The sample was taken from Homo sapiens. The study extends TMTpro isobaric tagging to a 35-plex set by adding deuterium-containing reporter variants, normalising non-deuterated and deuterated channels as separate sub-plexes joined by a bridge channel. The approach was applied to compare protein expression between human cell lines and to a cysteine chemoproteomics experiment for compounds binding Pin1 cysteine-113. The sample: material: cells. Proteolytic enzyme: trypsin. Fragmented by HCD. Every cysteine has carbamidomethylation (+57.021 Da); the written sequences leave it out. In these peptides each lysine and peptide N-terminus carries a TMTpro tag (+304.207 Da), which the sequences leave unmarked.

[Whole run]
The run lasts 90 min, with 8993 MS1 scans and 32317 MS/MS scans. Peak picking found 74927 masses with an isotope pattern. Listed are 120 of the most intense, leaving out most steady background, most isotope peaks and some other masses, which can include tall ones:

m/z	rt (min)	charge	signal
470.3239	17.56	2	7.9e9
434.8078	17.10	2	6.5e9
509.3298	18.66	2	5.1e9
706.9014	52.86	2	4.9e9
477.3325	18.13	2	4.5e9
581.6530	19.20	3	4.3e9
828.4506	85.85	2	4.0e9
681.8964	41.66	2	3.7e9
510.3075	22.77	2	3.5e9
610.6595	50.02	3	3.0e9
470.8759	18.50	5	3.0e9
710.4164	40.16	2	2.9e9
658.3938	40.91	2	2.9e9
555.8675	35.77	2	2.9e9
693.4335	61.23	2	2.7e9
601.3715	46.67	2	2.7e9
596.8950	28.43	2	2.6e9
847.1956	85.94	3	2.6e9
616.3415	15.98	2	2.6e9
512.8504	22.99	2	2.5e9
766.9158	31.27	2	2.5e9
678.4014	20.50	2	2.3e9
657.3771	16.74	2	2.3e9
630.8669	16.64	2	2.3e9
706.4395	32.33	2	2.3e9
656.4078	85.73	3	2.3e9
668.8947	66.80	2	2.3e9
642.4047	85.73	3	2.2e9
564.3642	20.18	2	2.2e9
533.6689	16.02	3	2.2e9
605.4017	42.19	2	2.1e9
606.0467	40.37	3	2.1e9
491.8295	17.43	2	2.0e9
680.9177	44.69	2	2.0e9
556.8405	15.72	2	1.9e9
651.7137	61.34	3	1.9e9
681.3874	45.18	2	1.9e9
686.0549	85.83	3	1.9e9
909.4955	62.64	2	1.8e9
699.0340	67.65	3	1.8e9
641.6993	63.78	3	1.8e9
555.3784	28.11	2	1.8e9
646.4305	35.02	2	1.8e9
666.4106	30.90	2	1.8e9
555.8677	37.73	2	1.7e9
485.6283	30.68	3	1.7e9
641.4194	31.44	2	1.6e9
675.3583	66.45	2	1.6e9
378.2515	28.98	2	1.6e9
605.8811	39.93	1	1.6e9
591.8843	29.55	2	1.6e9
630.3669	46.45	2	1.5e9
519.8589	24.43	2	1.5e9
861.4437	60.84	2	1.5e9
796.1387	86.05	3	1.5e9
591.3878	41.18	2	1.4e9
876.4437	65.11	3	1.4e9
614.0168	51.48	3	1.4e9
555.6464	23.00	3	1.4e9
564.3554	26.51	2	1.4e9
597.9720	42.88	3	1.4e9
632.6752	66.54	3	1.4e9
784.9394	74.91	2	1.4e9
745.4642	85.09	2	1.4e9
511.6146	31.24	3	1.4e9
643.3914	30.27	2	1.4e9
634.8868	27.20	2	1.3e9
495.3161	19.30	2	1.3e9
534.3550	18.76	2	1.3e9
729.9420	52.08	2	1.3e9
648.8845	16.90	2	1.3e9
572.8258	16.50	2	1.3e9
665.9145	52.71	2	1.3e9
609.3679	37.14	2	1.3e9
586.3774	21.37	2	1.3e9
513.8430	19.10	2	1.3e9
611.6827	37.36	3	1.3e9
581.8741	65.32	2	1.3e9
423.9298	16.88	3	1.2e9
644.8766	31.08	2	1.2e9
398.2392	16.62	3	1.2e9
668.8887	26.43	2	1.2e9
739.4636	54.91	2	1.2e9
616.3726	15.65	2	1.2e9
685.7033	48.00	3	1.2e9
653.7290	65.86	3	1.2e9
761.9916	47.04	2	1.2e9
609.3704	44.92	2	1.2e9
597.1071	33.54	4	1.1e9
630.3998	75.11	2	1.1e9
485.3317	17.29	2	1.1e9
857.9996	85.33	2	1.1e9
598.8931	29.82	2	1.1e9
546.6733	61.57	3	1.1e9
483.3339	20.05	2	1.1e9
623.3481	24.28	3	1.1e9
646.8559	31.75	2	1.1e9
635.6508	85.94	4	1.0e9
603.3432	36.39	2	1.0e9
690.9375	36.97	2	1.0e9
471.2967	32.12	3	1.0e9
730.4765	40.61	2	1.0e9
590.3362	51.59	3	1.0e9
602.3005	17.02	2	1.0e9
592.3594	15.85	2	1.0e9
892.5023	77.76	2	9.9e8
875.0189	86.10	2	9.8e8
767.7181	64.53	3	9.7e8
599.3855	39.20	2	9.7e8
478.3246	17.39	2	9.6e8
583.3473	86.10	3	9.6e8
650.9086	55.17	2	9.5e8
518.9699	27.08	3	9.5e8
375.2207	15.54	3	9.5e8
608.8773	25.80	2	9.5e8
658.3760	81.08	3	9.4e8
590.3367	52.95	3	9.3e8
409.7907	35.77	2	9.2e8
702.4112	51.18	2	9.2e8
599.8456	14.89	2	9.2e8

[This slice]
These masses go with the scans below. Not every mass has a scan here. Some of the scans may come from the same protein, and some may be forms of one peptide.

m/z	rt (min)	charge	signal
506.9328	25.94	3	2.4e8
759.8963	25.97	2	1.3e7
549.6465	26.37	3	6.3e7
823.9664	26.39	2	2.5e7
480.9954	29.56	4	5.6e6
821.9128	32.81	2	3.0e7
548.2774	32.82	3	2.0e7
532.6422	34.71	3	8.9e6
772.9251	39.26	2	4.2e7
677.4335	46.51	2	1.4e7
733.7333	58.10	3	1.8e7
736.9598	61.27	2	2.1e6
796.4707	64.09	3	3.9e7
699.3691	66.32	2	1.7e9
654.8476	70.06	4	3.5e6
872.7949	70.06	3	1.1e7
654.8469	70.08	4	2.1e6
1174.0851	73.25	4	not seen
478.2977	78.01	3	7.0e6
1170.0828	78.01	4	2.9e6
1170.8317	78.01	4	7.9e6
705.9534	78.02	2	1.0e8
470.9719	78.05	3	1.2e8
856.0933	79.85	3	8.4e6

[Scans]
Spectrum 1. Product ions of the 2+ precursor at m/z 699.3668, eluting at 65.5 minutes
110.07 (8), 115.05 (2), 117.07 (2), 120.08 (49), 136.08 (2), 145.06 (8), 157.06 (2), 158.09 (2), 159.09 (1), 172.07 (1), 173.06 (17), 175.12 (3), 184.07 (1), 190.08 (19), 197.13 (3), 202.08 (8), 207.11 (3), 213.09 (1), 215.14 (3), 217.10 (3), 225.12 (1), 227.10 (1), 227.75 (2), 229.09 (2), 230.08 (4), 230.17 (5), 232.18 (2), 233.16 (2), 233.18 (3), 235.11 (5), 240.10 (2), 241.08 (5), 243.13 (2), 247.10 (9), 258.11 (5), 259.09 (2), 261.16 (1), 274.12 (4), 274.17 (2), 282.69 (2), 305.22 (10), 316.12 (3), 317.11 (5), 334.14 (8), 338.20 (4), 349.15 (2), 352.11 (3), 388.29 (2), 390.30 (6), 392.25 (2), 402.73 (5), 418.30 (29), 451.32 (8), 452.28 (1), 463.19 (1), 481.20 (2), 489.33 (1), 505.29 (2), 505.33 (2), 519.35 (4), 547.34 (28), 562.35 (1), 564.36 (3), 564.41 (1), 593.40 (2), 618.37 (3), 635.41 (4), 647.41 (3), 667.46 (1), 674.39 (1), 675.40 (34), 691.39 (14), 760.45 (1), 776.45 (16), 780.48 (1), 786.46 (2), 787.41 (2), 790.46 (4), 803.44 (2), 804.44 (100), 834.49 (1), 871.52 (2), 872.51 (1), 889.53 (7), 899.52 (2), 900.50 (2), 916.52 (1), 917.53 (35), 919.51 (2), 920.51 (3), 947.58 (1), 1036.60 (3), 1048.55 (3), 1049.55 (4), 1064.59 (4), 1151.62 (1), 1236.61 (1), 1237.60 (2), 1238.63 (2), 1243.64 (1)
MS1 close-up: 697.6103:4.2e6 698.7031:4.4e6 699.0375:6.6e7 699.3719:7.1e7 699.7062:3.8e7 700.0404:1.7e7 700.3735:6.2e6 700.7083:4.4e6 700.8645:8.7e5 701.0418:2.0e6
Fragment assignments:
b4	804.44
immonium F	120.08
b5	917.53
b3	675.40
b1	418.30
b2	547.34
y2	190.08
y2-NH3	173.06
a4	776.45
intact tag	305.22
y3	247.10
SGG internal	202.08
y4	334.14
SG internal	145.06
a5	889.53
a1	390.30
EQ internal	258.11
y4-NH3	317.11
FS internal	235.11
a2	519.35
b6	1064.59
y3-NH3	230.08
FS-H2O internal	217.10
a6	1036.60
FS-CO internal	207.11
EL-CO internal	215.14
y4-H2O	316.12
a3	647.41
y1-H2O	115.05
y5	481.20
SG-CO internal	117.07
b5-NH3	900.50
EQ-H2O internal	240.10
b5-H2O	899.52
LF-CO internal	233.16
FSGG internal	349.15
b4-NH3	787.41
y3-H2O	229.09
EL internal	243.13
LF internal	261.16
y2-H2O	172.07
y5-H2O	463.19
SGG-H2O internal	184.07
EL-H2O internal	225.12
b7	1151.62
Peptide: LEQELFSGGN (99%)
Protein: ATP-dependent RNA helicase DDX3X (DDX3X, O00571) (or a close relative)

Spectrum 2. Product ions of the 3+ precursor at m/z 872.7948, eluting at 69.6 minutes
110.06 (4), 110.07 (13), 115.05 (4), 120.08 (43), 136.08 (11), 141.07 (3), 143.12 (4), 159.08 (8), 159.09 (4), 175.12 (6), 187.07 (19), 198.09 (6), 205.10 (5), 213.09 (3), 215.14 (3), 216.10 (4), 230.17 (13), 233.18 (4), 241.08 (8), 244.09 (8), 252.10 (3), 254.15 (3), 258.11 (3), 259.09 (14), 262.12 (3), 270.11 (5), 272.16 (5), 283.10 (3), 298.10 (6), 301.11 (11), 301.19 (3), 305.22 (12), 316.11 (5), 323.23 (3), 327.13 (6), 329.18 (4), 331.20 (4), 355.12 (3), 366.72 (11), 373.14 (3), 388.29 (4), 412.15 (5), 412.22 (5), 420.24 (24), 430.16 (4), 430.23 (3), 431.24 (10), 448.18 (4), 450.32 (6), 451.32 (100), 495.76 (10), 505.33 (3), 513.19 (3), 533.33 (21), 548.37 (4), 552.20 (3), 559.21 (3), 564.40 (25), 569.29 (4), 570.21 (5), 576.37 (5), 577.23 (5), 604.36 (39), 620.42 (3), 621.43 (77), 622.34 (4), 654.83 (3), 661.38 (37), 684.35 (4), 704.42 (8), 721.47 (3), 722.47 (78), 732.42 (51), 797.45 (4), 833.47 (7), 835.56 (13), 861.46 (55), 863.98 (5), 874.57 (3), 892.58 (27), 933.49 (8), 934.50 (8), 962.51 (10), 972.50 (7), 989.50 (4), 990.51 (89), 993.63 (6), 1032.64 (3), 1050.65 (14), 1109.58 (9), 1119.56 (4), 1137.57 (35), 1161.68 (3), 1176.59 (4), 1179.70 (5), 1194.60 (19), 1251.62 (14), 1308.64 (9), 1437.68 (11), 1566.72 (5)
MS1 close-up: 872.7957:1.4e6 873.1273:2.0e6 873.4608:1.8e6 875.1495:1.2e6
Fragment assignments:
y1	451.32
b7	990.51
y4	722.47
y3	621.43
b6	861.46
b5	732.42
immonium F	120.08
b3	604.36
b4	661.38
b8	1137.57
y6	892.58
y2	564.40
b1	420.24
b2	533.33
GE internal	187.07
b9	1194.60
EE internal	259.09
y8	1050.65
b10	1251.62
y5	835.56
intact tag	305.22
GGGE internal	301.11
b12	1437.68
a7	962.51
b11	1308.64
a8	1109.58
a5	704.42
EE-H2O internal	241.08
GGE internal	244.09
GT internal	159.08
a6	833.47
b7-H2O	972.50
y7	993.63
GEE-H2O internal	298.10
GTG-H2O internal	198.09
GEE internal	316.11
b13	1566.72
y9	1179.70
FG internal	205.10
TGL internal	272.16
a3	576.37
b8-H2O	1119.56
b9-H2O	1176.59
GG internal	115.05
GTG internal	216.10
GTGL internal	329.18
y8-H2O	1032.64
FGG internal	262.12
GGEE internal	373.14
GAE internal	258.11
LT internal	215.14
GT-H2O internal	141.07
y6-H2O	874.57
y9-H2O	1161.68
a2	505.33
TGL-H2O internal	254.15
Peptide: DLAGAEEFGGGEEGTGLTGIK (99%)
Protein: Box C/D snoRNA protein 1 (ZNHIT6, Q9NWK9)

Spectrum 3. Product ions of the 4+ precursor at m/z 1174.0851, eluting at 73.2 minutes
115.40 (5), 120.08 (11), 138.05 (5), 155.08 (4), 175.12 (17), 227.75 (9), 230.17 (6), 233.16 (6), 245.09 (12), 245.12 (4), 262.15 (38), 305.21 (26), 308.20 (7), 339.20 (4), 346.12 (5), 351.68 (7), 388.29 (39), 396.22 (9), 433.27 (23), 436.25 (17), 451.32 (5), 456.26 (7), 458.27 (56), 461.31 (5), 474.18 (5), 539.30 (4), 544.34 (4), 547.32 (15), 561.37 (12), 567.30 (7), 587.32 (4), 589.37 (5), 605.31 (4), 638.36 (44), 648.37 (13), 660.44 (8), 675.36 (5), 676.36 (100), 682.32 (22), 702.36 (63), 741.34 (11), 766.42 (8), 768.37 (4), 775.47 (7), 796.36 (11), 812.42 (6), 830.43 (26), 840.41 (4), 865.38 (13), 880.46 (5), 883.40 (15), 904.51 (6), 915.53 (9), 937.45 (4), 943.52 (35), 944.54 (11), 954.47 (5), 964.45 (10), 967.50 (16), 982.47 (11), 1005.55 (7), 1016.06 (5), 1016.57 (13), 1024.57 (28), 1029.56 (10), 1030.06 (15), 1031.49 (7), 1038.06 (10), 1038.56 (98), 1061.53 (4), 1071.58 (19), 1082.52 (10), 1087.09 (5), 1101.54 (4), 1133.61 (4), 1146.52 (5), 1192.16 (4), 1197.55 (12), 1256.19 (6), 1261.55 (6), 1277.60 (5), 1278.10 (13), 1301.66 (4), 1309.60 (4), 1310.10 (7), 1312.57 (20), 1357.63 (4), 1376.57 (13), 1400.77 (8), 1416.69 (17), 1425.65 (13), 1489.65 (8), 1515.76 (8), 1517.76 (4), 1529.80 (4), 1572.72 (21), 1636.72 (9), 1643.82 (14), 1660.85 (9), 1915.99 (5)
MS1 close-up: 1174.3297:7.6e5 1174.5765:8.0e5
Fragment assignments:
b3	676.36
b13^2	1038.56
y6	702.36
y4	458.27
y6-CH4SO	638.36
y2	262.15
b6	943.52
b5	830.43
intact tag	305.21
b1	433.27
PPLQMD internal	682.32
y14-CH4SO	1572.72
y12-CH4SO	1312.57
b7	1071.58
b10	1416.69
PPLQ internal	436.25
y1	175.12
y9-CH4SO	967.50
b13-NH3^2	1030.06
b2	547.32
b12	1643.82
a3	648.37
y12	1376.57
y13-CH4SO	1425.65
y23-CH4SO^2 13C	1278.10
QK internal	561.37
PM[+15.9949] internal	245.09
y11-CH4SO	1197.55
immonium F	120.08
b13-H2O^2	1029.56
y10-CH4SO	1082.52
y14	1636.72
PGLQ internal	396.22
a6	915.53
b11	1515.76
VQK internal	660.44
y13	1489.65
y7-CH4SO	766.42
y23^2 13C	1310.10
PPL internal	308.20
DVQK internal	775.47
y6^2	351.68
PPLQM internal	567.30
y9	1031.49
y11	1261.55
b5-H2O	812.42
b17^2	1256.19
TED internal	346.12
y8-CH4SO	880.46
QTED internal	474.18
y23-CH4SO^2	1277.60
b14^2	1087.09
y10	1146.52
PG internal	155.08
b9	1301.66
PLQ internal	339.20
y2-NH3	245.12
y5	605.31
b16^2	1192.16
y23^2	1309.60
Peptide: QNEPGLQTEDVQKPPLQMDNSVFLDDDSNQPM[+15.9949]PVSR (99%)
Protein: UPF0688 protein C1orf174 (C1orf174, Q8IYL3)

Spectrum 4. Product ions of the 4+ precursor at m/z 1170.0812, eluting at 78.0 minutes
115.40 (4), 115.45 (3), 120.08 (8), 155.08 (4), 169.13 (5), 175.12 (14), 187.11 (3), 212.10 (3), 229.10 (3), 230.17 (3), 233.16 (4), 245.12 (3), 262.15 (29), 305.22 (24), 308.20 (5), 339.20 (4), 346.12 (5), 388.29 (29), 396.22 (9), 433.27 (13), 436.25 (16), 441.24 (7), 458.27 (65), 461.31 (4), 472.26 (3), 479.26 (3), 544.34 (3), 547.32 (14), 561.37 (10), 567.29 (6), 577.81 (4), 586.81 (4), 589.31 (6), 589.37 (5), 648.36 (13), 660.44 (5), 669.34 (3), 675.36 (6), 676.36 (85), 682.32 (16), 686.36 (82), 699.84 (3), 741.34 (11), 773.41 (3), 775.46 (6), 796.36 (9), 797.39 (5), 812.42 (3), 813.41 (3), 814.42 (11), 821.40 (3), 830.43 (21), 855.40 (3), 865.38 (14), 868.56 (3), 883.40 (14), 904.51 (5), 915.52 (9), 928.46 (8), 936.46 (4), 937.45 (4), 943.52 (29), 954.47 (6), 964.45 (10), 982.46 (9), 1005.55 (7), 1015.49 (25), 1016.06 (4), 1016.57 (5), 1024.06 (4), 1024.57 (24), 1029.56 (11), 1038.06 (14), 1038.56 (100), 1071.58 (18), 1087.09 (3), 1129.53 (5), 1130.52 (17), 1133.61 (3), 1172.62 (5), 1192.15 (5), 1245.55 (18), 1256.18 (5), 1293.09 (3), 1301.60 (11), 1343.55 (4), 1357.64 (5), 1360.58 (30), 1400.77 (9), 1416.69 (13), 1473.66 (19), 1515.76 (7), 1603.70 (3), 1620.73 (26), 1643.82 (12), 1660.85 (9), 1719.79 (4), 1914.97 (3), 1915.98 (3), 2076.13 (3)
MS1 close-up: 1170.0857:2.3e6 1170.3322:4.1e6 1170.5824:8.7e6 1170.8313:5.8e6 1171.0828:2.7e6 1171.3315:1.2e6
Compared with scan 3, this peptide measures about 16.02 Da lighter. Shared peaks include that scan's b12, b13^2, b14^2, b16^2, b17^2, y1, y2 and y4. Moved by the same mass: that scan's y9 to 1015.49, y10 to 1130.52, y11 to 1245.55, y12 to 1360.58, y13 to 1473.66.
Fragment assignments:
b13^2	1038.56
b3	676.36
y6	686.36
y4	458.27
y12	1360.58
y2	262.15
b6	943.52
y14	1620.73
y9	1015.49
intact tag	305.22
b5	830.43
y13	1473.66
y11	1245.55
b7	1071.58
y10	1130.52
PPLQMD internal	682.32
PPLQ internal	436.25
y1	175.12
b2	547.32
b1	433.27
b10	1416.69
a3	648.36
b12	1643.82
y23^2	1301.60
y7	814.42
b13-H2O^2	1029.56
QK internal	561.37
PGLQ internal	396.22
a6	915.52
y8	928.46
immonium F	120.08
y4-NH3	441.24
b11	1515.76
PPLQM internal	567.29
DVQK internal	775.46
y5	589.31
VQK internal	660.44
b16^2	1192.15
b8	1172.62
PPL internal	308.20
TED internal	346.12
b17^2	1256.18
PG internal	155.08
y12-NH3	1343.55
y15	1719.79
PLQ internal	339.20
b14^2	1087.09
y2-NH3	245.12
PM internal	229.10
y6-NH3	669.34
b4	773.41
y14-NH3	1603.70
b5-H2O	812.42
y23-NH3^2	1293.09
b5-NH3	813.41
b13	2076.13
SV internal	187.11
Peptide: QNEPGLQTEDVQKPPLQMDNSVFLDDDSNQPMPVSR (99%)
Protein: UPF0688 protein C1orf174 (C1orf174, Q8IYL3)

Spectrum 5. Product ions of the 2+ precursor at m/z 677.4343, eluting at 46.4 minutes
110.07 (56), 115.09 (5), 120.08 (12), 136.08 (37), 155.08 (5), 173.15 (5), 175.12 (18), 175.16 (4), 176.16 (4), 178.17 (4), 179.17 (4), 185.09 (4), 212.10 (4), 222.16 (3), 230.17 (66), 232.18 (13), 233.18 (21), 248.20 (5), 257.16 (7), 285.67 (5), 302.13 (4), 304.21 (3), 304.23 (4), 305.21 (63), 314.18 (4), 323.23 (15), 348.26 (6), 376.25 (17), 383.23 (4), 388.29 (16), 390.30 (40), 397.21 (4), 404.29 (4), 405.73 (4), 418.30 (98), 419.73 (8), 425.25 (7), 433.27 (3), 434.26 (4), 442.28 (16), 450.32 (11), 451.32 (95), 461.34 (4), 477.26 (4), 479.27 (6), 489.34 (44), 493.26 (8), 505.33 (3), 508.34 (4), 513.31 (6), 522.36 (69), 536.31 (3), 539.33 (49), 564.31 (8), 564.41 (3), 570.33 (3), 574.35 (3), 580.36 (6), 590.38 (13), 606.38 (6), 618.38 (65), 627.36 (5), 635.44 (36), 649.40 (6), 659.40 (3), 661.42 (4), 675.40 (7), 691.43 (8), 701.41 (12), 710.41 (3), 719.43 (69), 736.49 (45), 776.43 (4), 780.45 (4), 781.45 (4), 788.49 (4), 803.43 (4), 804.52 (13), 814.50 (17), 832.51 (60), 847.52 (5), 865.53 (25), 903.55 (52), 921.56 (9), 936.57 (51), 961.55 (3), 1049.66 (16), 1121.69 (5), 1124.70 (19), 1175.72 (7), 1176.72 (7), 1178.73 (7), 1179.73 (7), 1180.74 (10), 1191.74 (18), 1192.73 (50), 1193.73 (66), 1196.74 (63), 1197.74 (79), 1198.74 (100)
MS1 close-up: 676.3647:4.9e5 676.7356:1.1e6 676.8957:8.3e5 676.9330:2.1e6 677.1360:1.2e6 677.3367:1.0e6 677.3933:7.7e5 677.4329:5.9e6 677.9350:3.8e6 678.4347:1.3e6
Fragment assignments:
b1	418.30
y1	451.32
b4	719.43
y2	522.36
b3	618.38
intact tag	305.21
b5	832.51
b6	903.55
y6	936.57
y4	736.49
b2	489.34
a1	390.30
y3	635.44
y5	865.53
b5-H2O	814.50
a3	590.38
a5	804.52
b4-H2O	701.41
a4	691.43
y5-H2O	847.52
AET internal	302.13
a2	461.34
y5^2	433.27
y2-NH3	505.33
Peptide: LAETLAK (99%)
Protein: Ran GTPase-activating protein 1 (RANGAP1, P46060)

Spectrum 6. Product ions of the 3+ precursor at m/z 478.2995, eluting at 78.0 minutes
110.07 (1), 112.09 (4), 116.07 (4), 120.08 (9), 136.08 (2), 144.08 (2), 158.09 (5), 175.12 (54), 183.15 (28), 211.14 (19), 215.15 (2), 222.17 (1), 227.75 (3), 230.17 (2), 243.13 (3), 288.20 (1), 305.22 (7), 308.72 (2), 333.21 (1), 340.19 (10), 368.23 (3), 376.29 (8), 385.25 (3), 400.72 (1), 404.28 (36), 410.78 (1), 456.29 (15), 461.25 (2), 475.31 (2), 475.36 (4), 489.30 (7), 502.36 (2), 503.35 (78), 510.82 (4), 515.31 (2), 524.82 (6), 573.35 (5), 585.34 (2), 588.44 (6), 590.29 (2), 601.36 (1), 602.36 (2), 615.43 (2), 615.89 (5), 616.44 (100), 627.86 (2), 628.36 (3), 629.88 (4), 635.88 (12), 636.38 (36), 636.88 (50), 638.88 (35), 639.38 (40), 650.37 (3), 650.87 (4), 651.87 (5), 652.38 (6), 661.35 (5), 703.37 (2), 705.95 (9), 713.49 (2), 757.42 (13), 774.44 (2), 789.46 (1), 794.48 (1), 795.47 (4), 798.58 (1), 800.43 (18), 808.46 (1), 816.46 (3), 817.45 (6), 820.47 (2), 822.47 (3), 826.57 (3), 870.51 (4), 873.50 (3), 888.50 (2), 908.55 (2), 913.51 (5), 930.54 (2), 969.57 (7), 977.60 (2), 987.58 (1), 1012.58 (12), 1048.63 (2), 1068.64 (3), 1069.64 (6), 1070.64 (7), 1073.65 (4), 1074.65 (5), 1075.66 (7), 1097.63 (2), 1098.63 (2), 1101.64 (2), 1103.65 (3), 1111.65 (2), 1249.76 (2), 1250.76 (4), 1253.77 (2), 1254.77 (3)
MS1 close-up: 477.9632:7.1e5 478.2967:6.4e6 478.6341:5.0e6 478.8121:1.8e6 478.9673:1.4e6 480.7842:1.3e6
Fragment assignments:
b3	616.44
b2	503.35
y1	175.12
b1	404.28
LP-CO internal	183.15
LP internal	211.14
y7-NH3	800.43
y4	456.29
y9-NH3	1012.58
a1	376.29
intact tag	305.22
y7	817.45
a3	588.44
y8-NH3	913.51
y1-NH3	158.09
immonium R-NH3	112.09
a2	475.36
y3	385.25
y3-NH3	368.23
b5	826.57
y6-NH3	703.37
y5-NH3	590.29
y8	930.54
b7	1048.63
y9^2	515.31
b4	713.49
b6	977.60
y7-NH3^2	400.72
y2	288.20
a5	798.58
Peptide: VVLPIEAPIR with a sodium ion in place of a proton (+21.982 Da); the site is not settled (90%)
Protein: Cytochrome c oxidase subunit 2 (MT-CO2, P00403)

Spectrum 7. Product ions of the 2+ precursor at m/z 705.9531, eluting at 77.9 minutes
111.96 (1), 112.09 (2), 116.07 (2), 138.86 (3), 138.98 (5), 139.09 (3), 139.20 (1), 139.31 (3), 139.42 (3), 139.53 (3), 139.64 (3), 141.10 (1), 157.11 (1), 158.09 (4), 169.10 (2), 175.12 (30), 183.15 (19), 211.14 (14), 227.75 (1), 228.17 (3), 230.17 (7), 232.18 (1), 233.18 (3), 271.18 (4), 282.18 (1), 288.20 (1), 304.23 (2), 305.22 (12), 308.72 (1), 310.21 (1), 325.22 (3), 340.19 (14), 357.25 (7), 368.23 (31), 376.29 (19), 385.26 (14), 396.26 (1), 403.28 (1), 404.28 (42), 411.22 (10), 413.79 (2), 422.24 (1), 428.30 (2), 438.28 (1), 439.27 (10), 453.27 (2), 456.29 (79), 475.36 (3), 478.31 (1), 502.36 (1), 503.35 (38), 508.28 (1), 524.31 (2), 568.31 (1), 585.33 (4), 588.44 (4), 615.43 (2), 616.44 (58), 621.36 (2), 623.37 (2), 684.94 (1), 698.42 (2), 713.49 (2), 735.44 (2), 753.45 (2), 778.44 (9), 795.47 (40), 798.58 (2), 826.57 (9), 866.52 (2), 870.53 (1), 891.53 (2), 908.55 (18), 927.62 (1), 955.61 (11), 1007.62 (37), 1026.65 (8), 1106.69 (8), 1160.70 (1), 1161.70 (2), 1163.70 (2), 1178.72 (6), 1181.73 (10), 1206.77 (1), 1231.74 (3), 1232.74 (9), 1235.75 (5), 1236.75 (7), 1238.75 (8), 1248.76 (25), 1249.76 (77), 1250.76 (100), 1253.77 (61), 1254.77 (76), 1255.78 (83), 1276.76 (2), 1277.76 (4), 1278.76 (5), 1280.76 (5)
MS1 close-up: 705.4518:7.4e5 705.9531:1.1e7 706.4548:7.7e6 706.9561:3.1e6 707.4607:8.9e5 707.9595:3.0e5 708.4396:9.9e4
Relative to scan 6, the neutral mass is about 21.99 Da lighter. Shared peaks include scan 6's b2, b3, b4, b5, y1, y2, y3 and y4. Shifted by that mass: scan 6's b6 to 955.61, b7 to 1026.65, y7 to 795.47, y8 to 908.55.
Fragment assignments:
y4	456.29
b3	616.44
b1	404.28
y7	795.47
b2	503.35
y9	1007.62
y3-NH3	368.23
y1	175.12
a1	376.29
LP-CO internal	183.15
y8	908.55
PIE internal	340.19
LP internal	211.14
y3	385.26
intact tag	305.22
b6	955.61
PIEA internal	411.22
y4-NH3	439.27
y7-NH3	778.44
b5	826.57
b7	1026.65
y5	585.33
y2-NH3	271.18
a3	588.44
y1-NH3	158.09
a2	475.36
y6	698.42
AP internal	169.10
b4	713.49
LPIE internal	453.27
y8-NH3	891.53
a5	798.58
PIEAPI internal	621.36
immonium R-NH3	112.09
y4-H2O	438.28
AP-CO internal	141.10
a6	927.62
y2	288.20
y1-H2O	157.11
y5-NH3	568.31
PIEAP internal	508.28
API internal	282.18
VLP internal	310.21
Peptide: VVLPIEAPIR (99%)
Protein: Cytochrome c oxidase subunit 2 (MT-CO2, P00403)

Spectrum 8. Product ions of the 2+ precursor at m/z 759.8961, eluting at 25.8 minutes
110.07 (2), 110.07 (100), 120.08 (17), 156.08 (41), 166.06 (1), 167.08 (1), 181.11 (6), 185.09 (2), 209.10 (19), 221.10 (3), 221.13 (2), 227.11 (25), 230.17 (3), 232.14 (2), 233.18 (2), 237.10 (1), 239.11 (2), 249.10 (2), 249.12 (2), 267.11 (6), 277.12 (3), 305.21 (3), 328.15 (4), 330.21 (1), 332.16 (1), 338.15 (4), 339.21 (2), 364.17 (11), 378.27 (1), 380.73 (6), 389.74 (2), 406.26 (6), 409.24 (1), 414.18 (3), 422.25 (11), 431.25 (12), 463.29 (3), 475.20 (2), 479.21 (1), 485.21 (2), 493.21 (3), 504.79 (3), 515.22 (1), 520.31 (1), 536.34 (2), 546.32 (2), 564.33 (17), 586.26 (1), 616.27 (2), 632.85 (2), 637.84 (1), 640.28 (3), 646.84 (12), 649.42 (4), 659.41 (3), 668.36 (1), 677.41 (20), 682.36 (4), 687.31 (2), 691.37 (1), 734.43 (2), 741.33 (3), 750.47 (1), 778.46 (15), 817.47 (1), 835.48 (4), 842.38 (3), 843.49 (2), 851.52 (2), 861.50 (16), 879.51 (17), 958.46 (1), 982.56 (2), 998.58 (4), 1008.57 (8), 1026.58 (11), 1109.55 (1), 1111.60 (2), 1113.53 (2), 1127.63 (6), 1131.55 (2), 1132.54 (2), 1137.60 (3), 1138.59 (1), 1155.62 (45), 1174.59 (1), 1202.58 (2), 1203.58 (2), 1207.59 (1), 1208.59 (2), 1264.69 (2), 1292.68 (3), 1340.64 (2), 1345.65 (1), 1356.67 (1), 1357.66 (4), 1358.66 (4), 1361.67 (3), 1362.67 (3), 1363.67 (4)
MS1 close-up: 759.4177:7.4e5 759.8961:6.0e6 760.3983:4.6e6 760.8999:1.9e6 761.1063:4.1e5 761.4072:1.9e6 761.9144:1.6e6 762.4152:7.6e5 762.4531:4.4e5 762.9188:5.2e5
Fragment assignments:
immonium H	110.07
b8	1155.62
y1	156.08
y2	227.11
b4	677.41
y2-H2O	209.10
b6	879.51
immonium F	120.08
b3	564.33
b6-H2O	861.50
b5	778.46
b9^2	646.84
b7	1026.58
y3	364.17
b7-H2O	1008.57
a8	1127.63
b1	406.26
EH internal	267.11
a7	998.58
EHA internal	338.15
a4	649.42
b10^2	682.36
intact tag	305.21
FEH internal	414.18
b9	1292.68
y5	640.28
y4	493.21
b4-H2O	659.41
b2	463.29
y7	842.38
FE internal	277.12
y6	741.33
EH-H2O internal	249.10
y4-H2O	475.20
a6	851.52
EH-CO internal	239.11
b3-H2O	546.32
a3	536.34
a9	1264.69
y10	1113.53
TF-CO internal	221.13
FEHA internal	485.21
TF internal	249.12
TFEH internal	515.22
b9-H2O^2	637.84
a5	750.47
a1	378.27
TTFE internal	479.21
Peptide: TGTITTFEHAH (99%)
Protein: Elongation factor 2 (EEF2, P13639)

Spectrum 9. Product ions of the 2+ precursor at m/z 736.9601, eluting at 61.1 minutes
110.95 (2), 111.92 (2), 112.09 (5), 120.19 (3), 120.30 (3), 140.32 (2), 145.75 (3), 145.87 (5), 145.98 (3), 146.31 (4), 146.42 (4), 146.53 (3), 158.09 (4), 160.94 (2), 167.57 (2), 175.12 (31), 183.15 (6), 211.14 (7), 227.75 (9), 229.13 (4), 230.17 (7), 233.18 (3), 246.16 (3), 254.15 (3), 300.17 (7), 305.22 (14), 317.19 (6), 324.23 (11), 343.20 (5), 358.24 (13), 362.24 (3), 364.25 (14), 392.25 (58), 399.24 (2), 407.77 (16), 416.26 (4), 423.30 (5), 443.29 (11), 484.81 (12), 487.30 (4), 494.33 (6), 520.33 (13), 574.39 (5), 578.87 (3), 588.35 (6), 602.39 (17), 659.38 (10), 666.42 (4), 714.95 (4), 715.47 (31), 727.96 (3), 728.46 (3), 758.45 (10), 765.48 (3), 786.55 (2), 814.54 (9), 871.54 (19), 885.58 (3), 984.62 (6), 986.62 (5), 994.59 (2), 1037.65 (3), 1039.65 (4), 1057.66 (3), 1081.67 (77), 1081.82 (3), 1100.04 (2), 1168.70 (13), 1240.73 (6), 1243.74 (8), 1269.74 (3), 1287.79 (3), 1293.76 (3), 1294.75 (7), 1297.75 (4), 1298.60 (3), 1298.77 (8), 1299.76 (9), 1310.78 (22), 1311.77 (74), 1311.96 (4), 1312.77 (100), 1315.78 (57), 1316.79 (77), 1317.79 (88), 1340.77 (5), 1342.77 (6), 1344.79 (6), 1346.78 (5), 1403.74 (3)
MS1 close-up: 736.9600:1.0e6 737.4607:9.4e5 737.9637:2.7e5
Fragment assignments:
y11	1081.67
b1	392.25
y1	175.12
b4	715.47
y9	871.54
b3	602.39
a1	364.25
intact tag	305.22
PIL internal	324.23
y7	659.38
y8	758.45
b5	814.54
y3-NH3	300.17
PILVA internal	494.33
y6	588.35
y10	984.62
y3	317.19
PILV internal	423.30
b7	986.62
a3	574.39
VATA internal	343.20
immonium R-NH3	112.09
y2-NH3	229.13
y5	487.30
y4	416.26
b8-H2O	1039.65
y1-NH3	158.09
b6	885.58
parent-H2O^2 13C	728.46
parent-H2O^2	727.96
b8	1057.66
y2	246.16
a5	786.55
y4-NH3	399.24
Peptide: SPILVATAVAAR (99%)
Protein: ATP-dependent RNA helicase DDX3X (DDX3X, O00571) (or a close relative)

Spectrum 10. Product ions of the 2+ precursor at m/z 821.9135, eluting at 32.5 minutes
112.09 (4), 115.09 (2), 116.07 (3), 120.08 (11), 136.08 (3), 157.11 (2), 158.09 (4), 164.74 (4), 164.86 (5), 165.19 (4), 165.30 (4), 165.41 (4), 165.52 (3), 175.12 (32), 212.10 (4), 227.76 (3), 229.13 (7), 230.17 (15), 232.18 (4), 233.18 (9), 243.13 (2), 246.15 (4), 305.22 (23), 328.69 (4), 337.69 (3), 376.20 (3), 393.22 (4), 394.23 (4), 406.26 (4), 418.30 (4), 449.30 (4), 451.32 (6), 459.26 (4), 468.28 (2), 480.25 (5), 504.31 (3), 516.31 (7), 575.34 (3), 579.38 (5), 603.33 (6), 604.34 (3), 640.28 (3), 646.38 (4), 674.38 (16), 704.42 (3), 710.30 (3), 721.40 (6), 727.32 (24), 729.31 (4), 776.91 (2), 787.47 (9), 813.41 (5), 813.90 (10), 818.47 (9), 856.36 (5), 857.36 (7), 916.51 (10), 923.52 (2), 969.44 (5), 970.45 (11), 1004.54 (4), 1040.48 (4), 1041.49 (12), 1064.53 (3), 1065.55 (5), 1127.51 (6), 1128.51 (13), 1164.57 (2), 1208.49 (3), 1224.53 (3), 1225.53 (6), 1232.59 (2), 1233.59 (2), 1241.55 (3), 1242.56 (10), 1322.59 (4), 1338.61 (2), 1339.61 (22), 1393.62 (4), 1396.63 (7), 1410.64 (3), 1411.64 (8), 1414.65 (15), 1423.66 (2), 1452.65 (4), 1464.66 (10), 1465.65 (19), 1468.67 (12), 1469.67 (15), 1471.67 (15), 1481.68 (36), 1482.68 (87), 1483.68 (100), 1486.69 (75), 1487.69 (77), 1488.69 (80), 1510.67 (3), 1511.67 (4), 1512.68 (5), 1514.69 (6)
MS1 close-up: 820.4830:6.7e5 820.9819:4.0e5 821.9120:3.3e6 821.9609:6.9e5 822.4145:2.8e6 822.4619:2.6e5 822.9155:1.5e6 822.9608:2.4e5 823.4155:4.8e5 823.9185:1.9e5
Fragment assignments:
y1	175.12
y6	727.32
intact tag	305.22
b4	674.38
immonium F	120.08
b6	916.51
b5	787.47
y2-NH3	229.13
b2	516.31
b3	603.33
y10	1127.51
y4	480.25
y7	856.36
parent-NH3^2	813.41
y8	969.44
y2	246.15
y9	1040.48
y3	393.22
immonium R-NH3	112.09
y1-NH3	158.09
a4	646.38
a3	575.34
y11	1241.55
y5	640.28
y6-NH3	710.30
y3-NH3	376.20
y11-NH3	1224.53
b9-NH3	1233.59
b9-H2O	1232.59
y1-H2O	157.11
Peptide: PNSALESCSFAR (99%)
Protein: Ran GTPase-activating protein 1 (RANGAP1, P46060)

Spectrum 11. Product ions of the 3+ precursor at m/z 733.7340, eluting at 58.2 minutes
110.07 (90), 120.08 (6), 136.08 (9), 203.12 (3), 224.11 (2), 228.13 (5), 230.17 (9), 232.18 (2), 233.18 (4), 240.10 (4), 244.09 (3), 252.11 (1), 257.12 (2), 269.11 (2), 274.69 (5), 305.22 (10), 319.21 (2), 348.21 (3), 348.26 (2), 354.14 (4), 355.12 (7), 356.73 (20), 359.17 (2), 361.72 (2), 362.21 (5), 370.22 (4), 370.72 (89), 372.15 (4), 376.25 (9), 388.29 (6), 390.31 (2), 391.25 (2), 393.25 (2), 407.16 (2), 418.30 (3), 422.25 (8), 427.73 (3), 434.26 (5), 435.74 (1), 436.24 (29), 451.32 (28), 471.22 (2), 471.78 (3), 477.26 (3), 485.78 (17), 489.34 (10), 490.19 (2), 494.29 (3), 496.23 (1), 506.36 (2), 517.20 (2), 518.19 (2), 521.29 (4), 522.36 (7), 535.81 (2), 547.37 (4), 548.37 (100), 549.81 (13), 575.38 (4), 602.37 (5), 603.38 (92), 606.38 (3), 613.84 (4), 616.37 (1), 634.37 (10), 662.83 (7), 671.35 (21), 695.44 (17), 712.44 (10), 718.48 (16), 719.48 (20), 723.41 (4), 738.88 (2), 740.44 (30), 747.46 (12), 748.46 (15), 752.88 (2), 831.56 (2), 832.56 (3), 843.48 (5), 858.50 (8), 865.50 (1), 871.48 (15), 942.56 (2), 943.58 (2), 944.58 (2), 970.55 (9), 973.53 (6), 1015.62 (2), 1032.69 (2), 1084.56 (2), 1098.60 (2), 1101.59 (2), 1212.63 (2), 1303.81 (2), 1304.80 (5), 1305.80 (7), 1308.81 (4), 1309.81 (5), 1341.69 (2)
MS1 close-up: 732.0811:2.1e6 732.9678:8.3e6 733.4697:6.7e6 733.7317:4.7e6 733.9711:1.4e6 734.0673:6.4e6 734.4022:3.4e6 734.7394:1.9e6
Fragment assignments:
y2	548.37
b3	603.38
immonium H	110.07
b4^2	370.72
b4	740.44
b5^2	436.24
y1	451.32
b9^2	671.35
b6^2	485.78
y3	695.44
b5	871.48
b7^2	549.81
b2	489.34
intact tag	305.22
a4	712.44
b6	970.55
b1	376.25
immonium Y	136.08
y4	858.50
b9-NH3^2	662.83
y5	973.53
immonium F	120.08
b4-NH3^2	362.21
y2^2	274.69
LN internal	228.13
a5	843.48
b4-NH3	723.41
a3	575.38
b8^2	613.84
QQD internal	372.15
QD internal	244.09
b6-NH3^2	477.26
b5-NH3^2	427.73
y6	1101.59
QDY internal	407.16
b7	1098.60
y6-NH3	1084.56
b4-H2O^2	361.72
b10^2	752.88
a1	348.26
HM internal	269.11
VQQD internal	471.22
NH-CO internal	224.11
b9	1341.69
y7-NH3	1212.63
QQ internal	257.12
MVQ internal	359.17
NH internal	252.11
LNHM internal	496.23
Peptide: ALNHMVQQDYFPK (99%)
Protein: Ran GTPase-activating protein 1 (RANGAP1, P46060)

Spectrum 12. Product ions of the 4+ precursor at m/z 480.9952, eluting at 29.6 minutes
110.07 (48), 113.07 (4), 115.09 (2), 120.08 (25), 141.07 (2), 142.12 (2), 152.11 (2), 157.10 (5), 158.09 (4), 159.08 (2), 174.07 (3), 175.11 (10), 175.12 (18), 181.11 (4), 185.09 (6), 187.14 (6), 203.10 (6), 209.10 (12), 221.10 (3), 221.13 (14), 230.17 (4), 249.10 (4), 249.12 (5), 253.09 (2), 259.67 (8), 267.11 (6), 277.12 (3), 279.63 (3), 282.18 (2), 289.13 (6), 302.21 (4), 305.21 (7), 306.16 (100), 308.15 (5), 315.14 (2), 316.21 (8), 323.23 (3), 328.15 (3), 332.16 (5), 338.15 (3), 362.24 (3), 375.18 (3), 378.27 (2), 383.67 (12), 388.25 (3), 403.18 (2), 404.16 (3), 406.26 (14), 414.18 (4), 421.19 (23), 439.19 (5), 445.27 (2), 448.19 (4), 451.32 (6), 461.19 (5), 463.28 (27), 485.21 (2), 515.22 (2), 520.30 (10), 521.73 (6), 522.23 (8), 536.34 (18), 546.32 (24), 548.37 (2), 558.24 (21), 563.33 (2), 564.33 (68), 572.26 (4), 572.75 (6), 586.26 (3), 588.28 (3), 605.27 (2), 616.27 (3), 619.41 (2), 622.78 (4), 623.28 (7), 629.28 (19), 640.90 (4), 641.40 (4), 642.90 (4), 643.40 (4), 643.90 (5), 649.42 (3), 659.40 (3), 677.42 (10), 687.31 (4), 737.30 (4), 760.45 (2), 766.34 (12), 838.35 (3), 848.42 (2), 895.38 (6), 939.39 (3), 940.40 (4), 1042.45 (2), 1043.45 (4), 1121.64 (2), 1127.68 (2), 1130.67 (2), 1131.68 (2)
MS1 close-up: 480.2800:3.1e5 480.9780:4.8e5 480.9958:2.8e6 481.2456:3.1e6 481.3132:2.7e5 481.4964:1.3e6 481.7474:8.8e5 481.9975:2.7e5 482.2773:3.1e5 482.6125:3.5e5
Relative to scan 8, this peptide measures about 402.17 Da heavier. The peaks in common include scan 8's b1, b2, b3 and b4. Shifted by that mass: scan 8's y1 to 558.24 (y4 here), y2 to 629.28 (y5 here), y3 to 766.34 (y6 here), y4 to 895.38 (y7 here), y5 to 1042.45 (y8 here).
Fragment assignments:
y2	306.16
b3	564.33
immonium H	110.07
b2	463.28
immonium F	120.08
b3-H2O	546.32
y3	421.19
y4	558.24
y5	629.28
y1	175.12
a3	536.34
b1	406.26
TF-CO internal	221.13
y6^2	383.67
HA internal	209.10
y6	766.34
TT-CO internal	175.11
b4	677.42
y8^2 13C	522.23
intact tag	305.21
y8^2	521.73
TT-H2O internal	185.09
y7	895.38
TT internal	203.10
EH internal	267.11
y2-NH3	289.13
TF internal	249.12
y7-H2O^2	439.19
HAHN[+0.9840] internal	461.19
FEH internal	414.18
EH-H2O internal	249.10
y10^2	622.78
y7^2	448.19
y1-NH3	158.09
HA-CO internal	181.11
y4^2	279.63
b4-H2O	659.40
EHA internal	338.15
FE internal	277.12
a4	649.42
y3-NH3	404.16
b2-H2O	445.27
y8	1042.45
y5^2	315.14
HN[+0.9840] internal	253.09
GT-H2O internal	141.07
TFEH internal	515.22
y3-H2O	403.18
a1	378.27
FEHA internal	485.21
GT internal	159.08
b5-H2O	760.45
Peptide: TGTITTFEHAHN[+0.9840]MR (99%)
Protein: Elongation factor 2 (EEF2, P13639)

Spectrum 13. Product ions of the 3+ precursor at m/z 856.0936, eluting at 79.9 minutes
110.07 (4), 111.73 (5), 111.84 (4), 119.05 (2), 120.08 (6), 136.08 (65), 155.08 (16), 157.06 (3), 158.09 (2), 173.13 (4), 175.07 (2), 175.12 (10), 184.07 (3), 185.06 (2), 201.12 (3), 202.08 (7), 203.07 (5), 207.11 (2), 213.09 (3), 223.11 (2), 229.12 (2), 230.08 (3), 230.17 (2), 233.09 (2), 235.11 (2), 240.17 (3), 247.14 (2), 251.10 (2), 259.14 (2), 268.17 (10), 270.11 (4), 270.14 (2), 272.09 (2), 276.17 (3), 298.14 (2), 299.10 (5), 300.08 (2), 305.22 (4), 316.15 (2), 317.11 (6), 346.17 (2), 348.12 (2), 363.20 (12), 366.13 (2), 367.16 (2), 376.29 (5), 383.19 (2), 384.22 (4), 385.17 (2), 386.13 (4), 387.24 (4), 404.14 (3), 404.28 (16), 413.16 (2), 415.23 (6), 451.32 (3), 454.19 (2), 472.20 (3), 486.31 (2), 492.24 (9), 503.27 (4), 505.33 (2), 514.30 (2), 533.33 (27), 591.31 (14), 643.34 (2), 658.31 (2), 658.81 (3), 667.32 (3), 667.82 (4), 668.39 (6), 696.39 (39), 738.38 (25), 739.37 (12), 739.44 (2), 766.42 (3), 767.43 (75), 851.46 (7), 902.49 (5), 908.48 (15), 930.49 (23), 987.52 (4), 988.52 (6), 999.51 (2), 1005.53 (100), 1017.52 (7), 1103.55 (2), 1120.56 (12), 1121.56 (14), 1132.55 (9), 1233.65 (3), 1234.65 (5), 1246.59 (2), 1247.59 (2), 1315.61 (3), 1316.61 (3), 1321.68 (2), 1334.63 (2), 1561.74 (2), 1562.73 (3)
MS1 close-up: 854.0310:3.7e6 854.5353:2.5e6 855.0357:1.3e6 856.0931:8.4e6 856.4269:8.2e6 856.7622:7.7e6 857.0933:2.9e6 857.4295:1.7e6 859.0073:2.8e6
Fragment assignments:
y9	1005.53
b4	767.43
immonium Y	136.08
b3	696.39
b2	533.33
y6	738.38
b5	930.49
PG internal	155.08
b1	404.28
y8	908.48
y5	591.31
y10 13C	1121.56
y10	1120.56
y3	363.20
PGL internal	268.17
y1	175.12
y4	492.24
b7	1132.55
NS internal	202.08
b6	1017.52
y7	851.46
y9-NH3	988.52
PGLF internal	415.23
a3	668.39
SDN internal	317.11
immonium F	120.08
SDN-H2O internal	299.10
a5	902.49
a1	376.29
SD internal	203.07
y11 13C	1234.65
DPG internal	270.11
intact tag	305.22
y9^2	503.27
SL-CO internal	173.13
y9-H2O	987.52
y11	1233.65
DN internal	230.08
b9-H2O 13C	1316.61
DP internal	213.09
SDNS internal	404.14
SL internal	201.12
NS-H2O internal	184.07
b9-H2O	1315.61
b11 13C	1562.73
y2	276.17
SLD-H2O internal	298.14
YSD-H2O internal	348.12
PGLFV internal	514.30
b8 13C	1247.59
YA-CO internal	207.11
y1-NH3	158.09
YS internal	251.10
SD-H2O internal	185.06
y3-NH3	346.17
b8	1246.59
PGLFVE internal	643.34
YS-CO internal	223.11
a2	505.33
YSD internal	366.13
FV internal	247.14
b11	1561.74
SLD internal	316.15
YA internal	235.11
y2-NH3	259.14
YS-H2O internal	233.09
b6-H2O	999.51
LDPG internal	383.19
SD-CO internal	175.07
LD internal	229.12
Peptide: VEYAYSDNSLDPGLFVESTR (99%)
Protein: Max-like protein X (MLX, Q9UH92)

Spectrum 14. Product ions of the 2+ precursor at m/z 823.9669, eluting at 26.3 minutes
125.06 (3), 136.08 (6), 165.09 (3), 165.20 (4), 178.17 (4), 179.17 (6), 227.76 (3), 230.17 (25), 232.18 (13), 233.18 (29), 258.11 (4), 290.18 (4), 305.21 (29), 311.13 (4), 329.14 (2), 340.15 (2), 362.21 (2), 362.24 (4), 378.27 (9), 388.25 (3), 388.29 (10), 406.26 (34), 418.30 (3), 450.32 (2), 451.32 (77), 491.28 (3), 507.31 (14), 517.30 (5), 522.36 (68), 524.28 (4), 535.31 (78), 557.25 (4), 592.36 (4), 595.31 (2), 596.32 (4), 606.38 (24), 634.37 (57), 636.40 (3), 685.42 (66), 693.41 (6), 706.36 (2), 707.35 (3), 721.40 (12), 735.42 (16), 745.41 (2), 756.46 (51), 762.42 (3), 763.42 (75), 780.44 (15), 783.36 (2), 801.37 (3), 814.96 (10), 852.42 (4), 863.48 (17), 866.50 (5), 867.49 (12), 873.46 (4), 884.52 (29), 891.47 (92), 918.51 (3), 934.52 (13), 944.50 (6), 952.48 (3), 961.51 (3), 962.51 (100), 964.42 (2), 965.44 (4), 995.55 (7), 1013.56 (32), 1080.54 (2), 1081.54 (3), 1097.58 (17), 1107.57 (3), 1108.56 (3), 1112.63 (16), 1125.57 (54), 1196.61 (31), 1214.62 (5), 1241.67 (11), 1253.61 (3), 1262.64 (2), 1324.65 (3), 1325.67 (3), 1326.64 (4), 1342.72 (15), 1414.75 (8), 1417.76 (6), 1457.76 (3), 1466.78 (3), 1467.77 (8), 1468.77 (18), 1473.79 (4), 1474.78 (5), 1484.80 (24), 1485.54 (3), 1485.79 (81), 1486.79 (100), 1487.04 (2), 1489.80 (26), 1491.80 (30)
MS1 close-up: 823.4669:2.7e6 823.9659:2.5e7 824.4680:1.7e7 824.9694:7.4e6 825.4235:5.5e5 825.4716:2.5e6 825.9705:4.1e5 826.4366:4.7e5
Fragment assignments:
b6	962.51
b5	891.47
b2	535.31
y1	451.32
b4	763.42
y2	522.36
y3	685.42
b3	634.37
b7	1125.57
y4	756.46
b1	406.26
y6	1013.56
b8	1196.61
intact tag	305.21
y5	884.52
a3	606.38
a5	863.48
a7	1097.58
y7	1112.63
a4	735.42
a2	507.31
a6	934.52
y5-NH3	867.49
y8	1241.67
parent-H2O^2	814.96
a1	378.27
y6-H2O	995.55
immonium Y	136.08
b6-H2O	944.50
b2-H2O	517.30
b5-H2O	873.46
EQ internal	258.11
EQA-H2O internal	311.13
b7-NH3	1108.56
b7-H2O	1107.57
EQA internal	329.14
b4-H2O	745.41
Peptide: TEVEQAYAK (99%)
Protein: Cdc42-interacting protein 4 (TRIP10, Q15642)

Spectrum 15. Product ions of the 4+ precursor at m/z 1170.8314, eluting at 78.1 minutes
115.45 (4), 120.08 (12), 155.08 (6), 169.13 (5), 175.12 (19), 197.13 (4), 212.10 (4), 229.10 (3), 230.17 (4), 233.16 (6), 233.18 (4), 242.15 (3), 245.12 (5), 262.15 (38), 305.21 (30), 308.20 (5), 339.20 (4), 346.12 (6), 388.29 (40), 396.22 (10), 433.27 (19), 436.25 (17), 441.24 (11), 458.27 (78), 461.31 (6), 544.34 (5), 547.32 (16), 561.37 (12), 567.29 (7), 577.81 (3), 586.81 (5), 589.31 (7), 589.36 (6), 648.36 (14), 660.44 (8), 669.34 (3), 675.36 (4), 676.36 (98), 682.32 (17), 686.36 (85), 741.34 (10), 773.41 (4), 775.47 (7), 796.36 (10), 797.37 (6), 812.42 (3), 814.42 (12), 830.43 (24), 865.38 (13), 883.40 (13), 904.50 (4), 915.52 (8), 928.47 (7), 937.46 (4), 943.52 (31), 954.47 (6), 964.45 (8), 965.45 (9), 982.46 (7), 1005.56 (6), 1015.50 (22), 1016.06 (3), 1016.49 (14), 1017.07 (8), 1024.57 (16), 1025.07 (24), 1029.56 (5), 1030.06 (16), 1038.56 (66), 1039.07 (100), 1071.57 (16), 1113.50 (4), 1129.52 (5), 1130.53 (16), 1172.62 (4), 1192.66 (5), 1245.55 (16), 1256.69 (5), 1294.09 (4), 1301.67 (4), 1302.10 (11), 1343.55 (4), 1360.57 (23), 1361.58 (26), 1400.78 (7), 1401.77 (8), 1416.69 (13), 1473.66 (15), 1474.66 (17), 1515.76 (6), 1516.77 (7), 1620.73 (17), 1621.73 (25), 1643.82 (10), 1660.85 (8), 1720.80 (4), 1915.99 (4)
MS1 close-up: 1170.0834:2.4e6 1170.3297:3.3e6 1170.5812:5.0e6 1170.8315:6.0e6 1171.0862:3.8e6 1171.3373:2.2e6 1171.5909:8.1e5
Fragment assignments:
b13^2 13C	1039.07
b3	676.36
y6	686.36
y4	458.27
b13^2	1038.56
y2	262.15
b6	943.52
intact tag	305.21
y12 13C	1361.58
y14 13C	1621.73
b5	830.43
y12	1360.57
y9	1015.50
y1	175.12
b1	433.27
PPLQ internal	436.25
y13 13C	1474.66
y14	1620.73
PPLQMD internal	682.32
y10	1130.53
b13-NH3^2	1030.06
b7	1071.57
y11	1245.55
b2	547.32
y13	1473.66
a3	648.36
b10	1416.69
y7	814.42
QK internal	561.37
immonium F	120.08
y4-NH3	441.24
y23^2	1302.10
PGLQ internal	396.22
b12	1643.82
VQK internal	660.44
a6	915.52
DVQK internal	775.47
y8	928.47
PPLQM internal	567.29
y5	589.31
b11 13C	1516.77
TED internal	346.12
PG internal	155.08
b11	1515.76
PV-CO internal	169.13
PPL internal	308.20
y2-NH3	245.12
b13-H2O^2	1029.56
PV internal	197.13
b8	1172.62
y10-NH3	1113.50
PLQ internal	339.20
b9	1301.67
y12-NH3	1343.55
b4	773.41
PM internal	229.10
LQ internal	242.15
y6-NH3	669.34
b5-H2O	812.42
Peptide: QNEPGLQTEDVQKPPLQMDN[+0.9840]SVFLDDDSNQPMPVSR with an M+2 precursor (45%) / QNEPGLQTEDVQKPPLQ[+0.9840]MDNSVFLDDDSNQPMPVSR with an M+2 precursor (35%) / QNEPGLQTEDVQKPPLQMDNSVFLDDDSNQPMPVSR with an M+3 precursor (10%)
The extra dalton could be deamidation or an isotope peak.
Protein: UPF0688 protein C1orf174 (C1orf174, Q8IYL3)

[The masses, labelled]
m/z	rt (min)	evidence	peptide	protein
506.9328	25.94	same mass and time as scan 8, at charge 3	TGTITTFEHAH	EEF2
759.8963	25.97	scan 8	TGTITTFEHAH	EEF2
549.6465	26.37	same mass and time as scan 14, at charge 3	TEVEQAYAK	TRIP10
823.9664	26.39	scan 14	TEVEQAYAK	TRIP10
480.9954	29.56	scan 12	TGTITTFEHAHN[+0.9840]MR	EEF2
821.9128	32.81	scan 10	PNSALESCSFAR	RANGAP1
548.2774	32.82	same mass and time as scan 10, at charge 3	PNSALESCSFAR	RANGAP1
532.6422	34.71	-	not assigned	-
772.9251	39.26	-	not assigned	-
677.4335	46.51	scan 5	LAETLAK	RANGAP1
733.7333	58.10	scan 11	ALNHMVQQDYFPK	RANGAP1
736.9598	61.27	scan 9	SPILVATAVAAR	DDX3X (or a close relative)
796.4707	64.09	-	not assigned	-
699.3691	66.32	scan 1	LEQELFSGGN	DDX3X (or a close relative)
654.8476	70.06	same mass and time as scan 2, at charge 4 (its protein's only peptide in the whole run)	DLAGAEEFGGGEEGTGLTGIK	ZNHIT6 (rests on one peptide)
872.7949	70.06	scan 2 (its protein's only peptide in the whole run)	DLAGAEEFGGGEEGTGLTGIK	ZNHIT6 (rests on one peptide)
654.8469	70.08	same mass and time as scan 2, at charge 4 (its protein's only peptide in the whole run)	DLAGAEEFGGGEEGTGLTGIK	ZNHIT6 (rests on one peptide)
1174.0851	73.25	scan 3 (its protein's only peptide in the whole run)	QNEPGLQTEDVQKPPLQMDNSVFLDDDSNQPM[+15.9949]PVSR	C1orf174 (rests on one peptide)
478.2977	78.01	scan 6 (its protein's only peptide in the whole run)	VVLPIEAPIR + a sodium ion in place of a proton (+21.982 Da) (site open)	MT-CO2 (rests on one peptide)
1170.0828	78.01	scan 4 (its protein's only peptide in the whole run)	QNEPGLQTEDVQKPPLQMDNSVFLDDDSNQPMPVSR	C1orf174 (rests on one peptide)
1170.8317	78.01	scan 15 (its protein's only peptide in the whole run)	QNEPGLQTEDVQKPPLQMDN[+0.9840]SVFLDDDSNQPMPVSR with an M+2 precursor (uncertain)	C1orf174 (rests on one peptide)
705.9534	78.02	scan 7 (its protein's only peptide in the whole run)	VVLPIEAPIR	MT-CO2 (rests on one peptide)
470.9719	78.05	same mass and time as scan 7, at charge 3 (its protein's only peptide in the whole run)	VVLPIEAPIR	MT-CO2 (rests on one peptide)
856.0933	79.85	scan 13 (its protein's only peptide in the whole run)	VEYAYSDNSLDPGLFVESTR	MLX (rests on one peptide)

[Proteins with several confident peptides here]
- Scans 1 and 9: 2 peptides of ATP-dependent RNA helicase DDX3X (DDX3X, O00571). These scans cover residues 146-155 and 492-503 of its 662 residues. Each could also come from a close relative.
- Scans 5, 10 and 11: 3 peptides of Ran GTPase-activating protein 1 (RANGAP1, P46060). These scans cover residues 9-15, 541-553 and 566-577 of its 587 residues.
- Scans 8 and 12: 2 peptides of Elongation factor 2 (EEF2, P13639). These scans cover residues 482-495 of its 858 residues.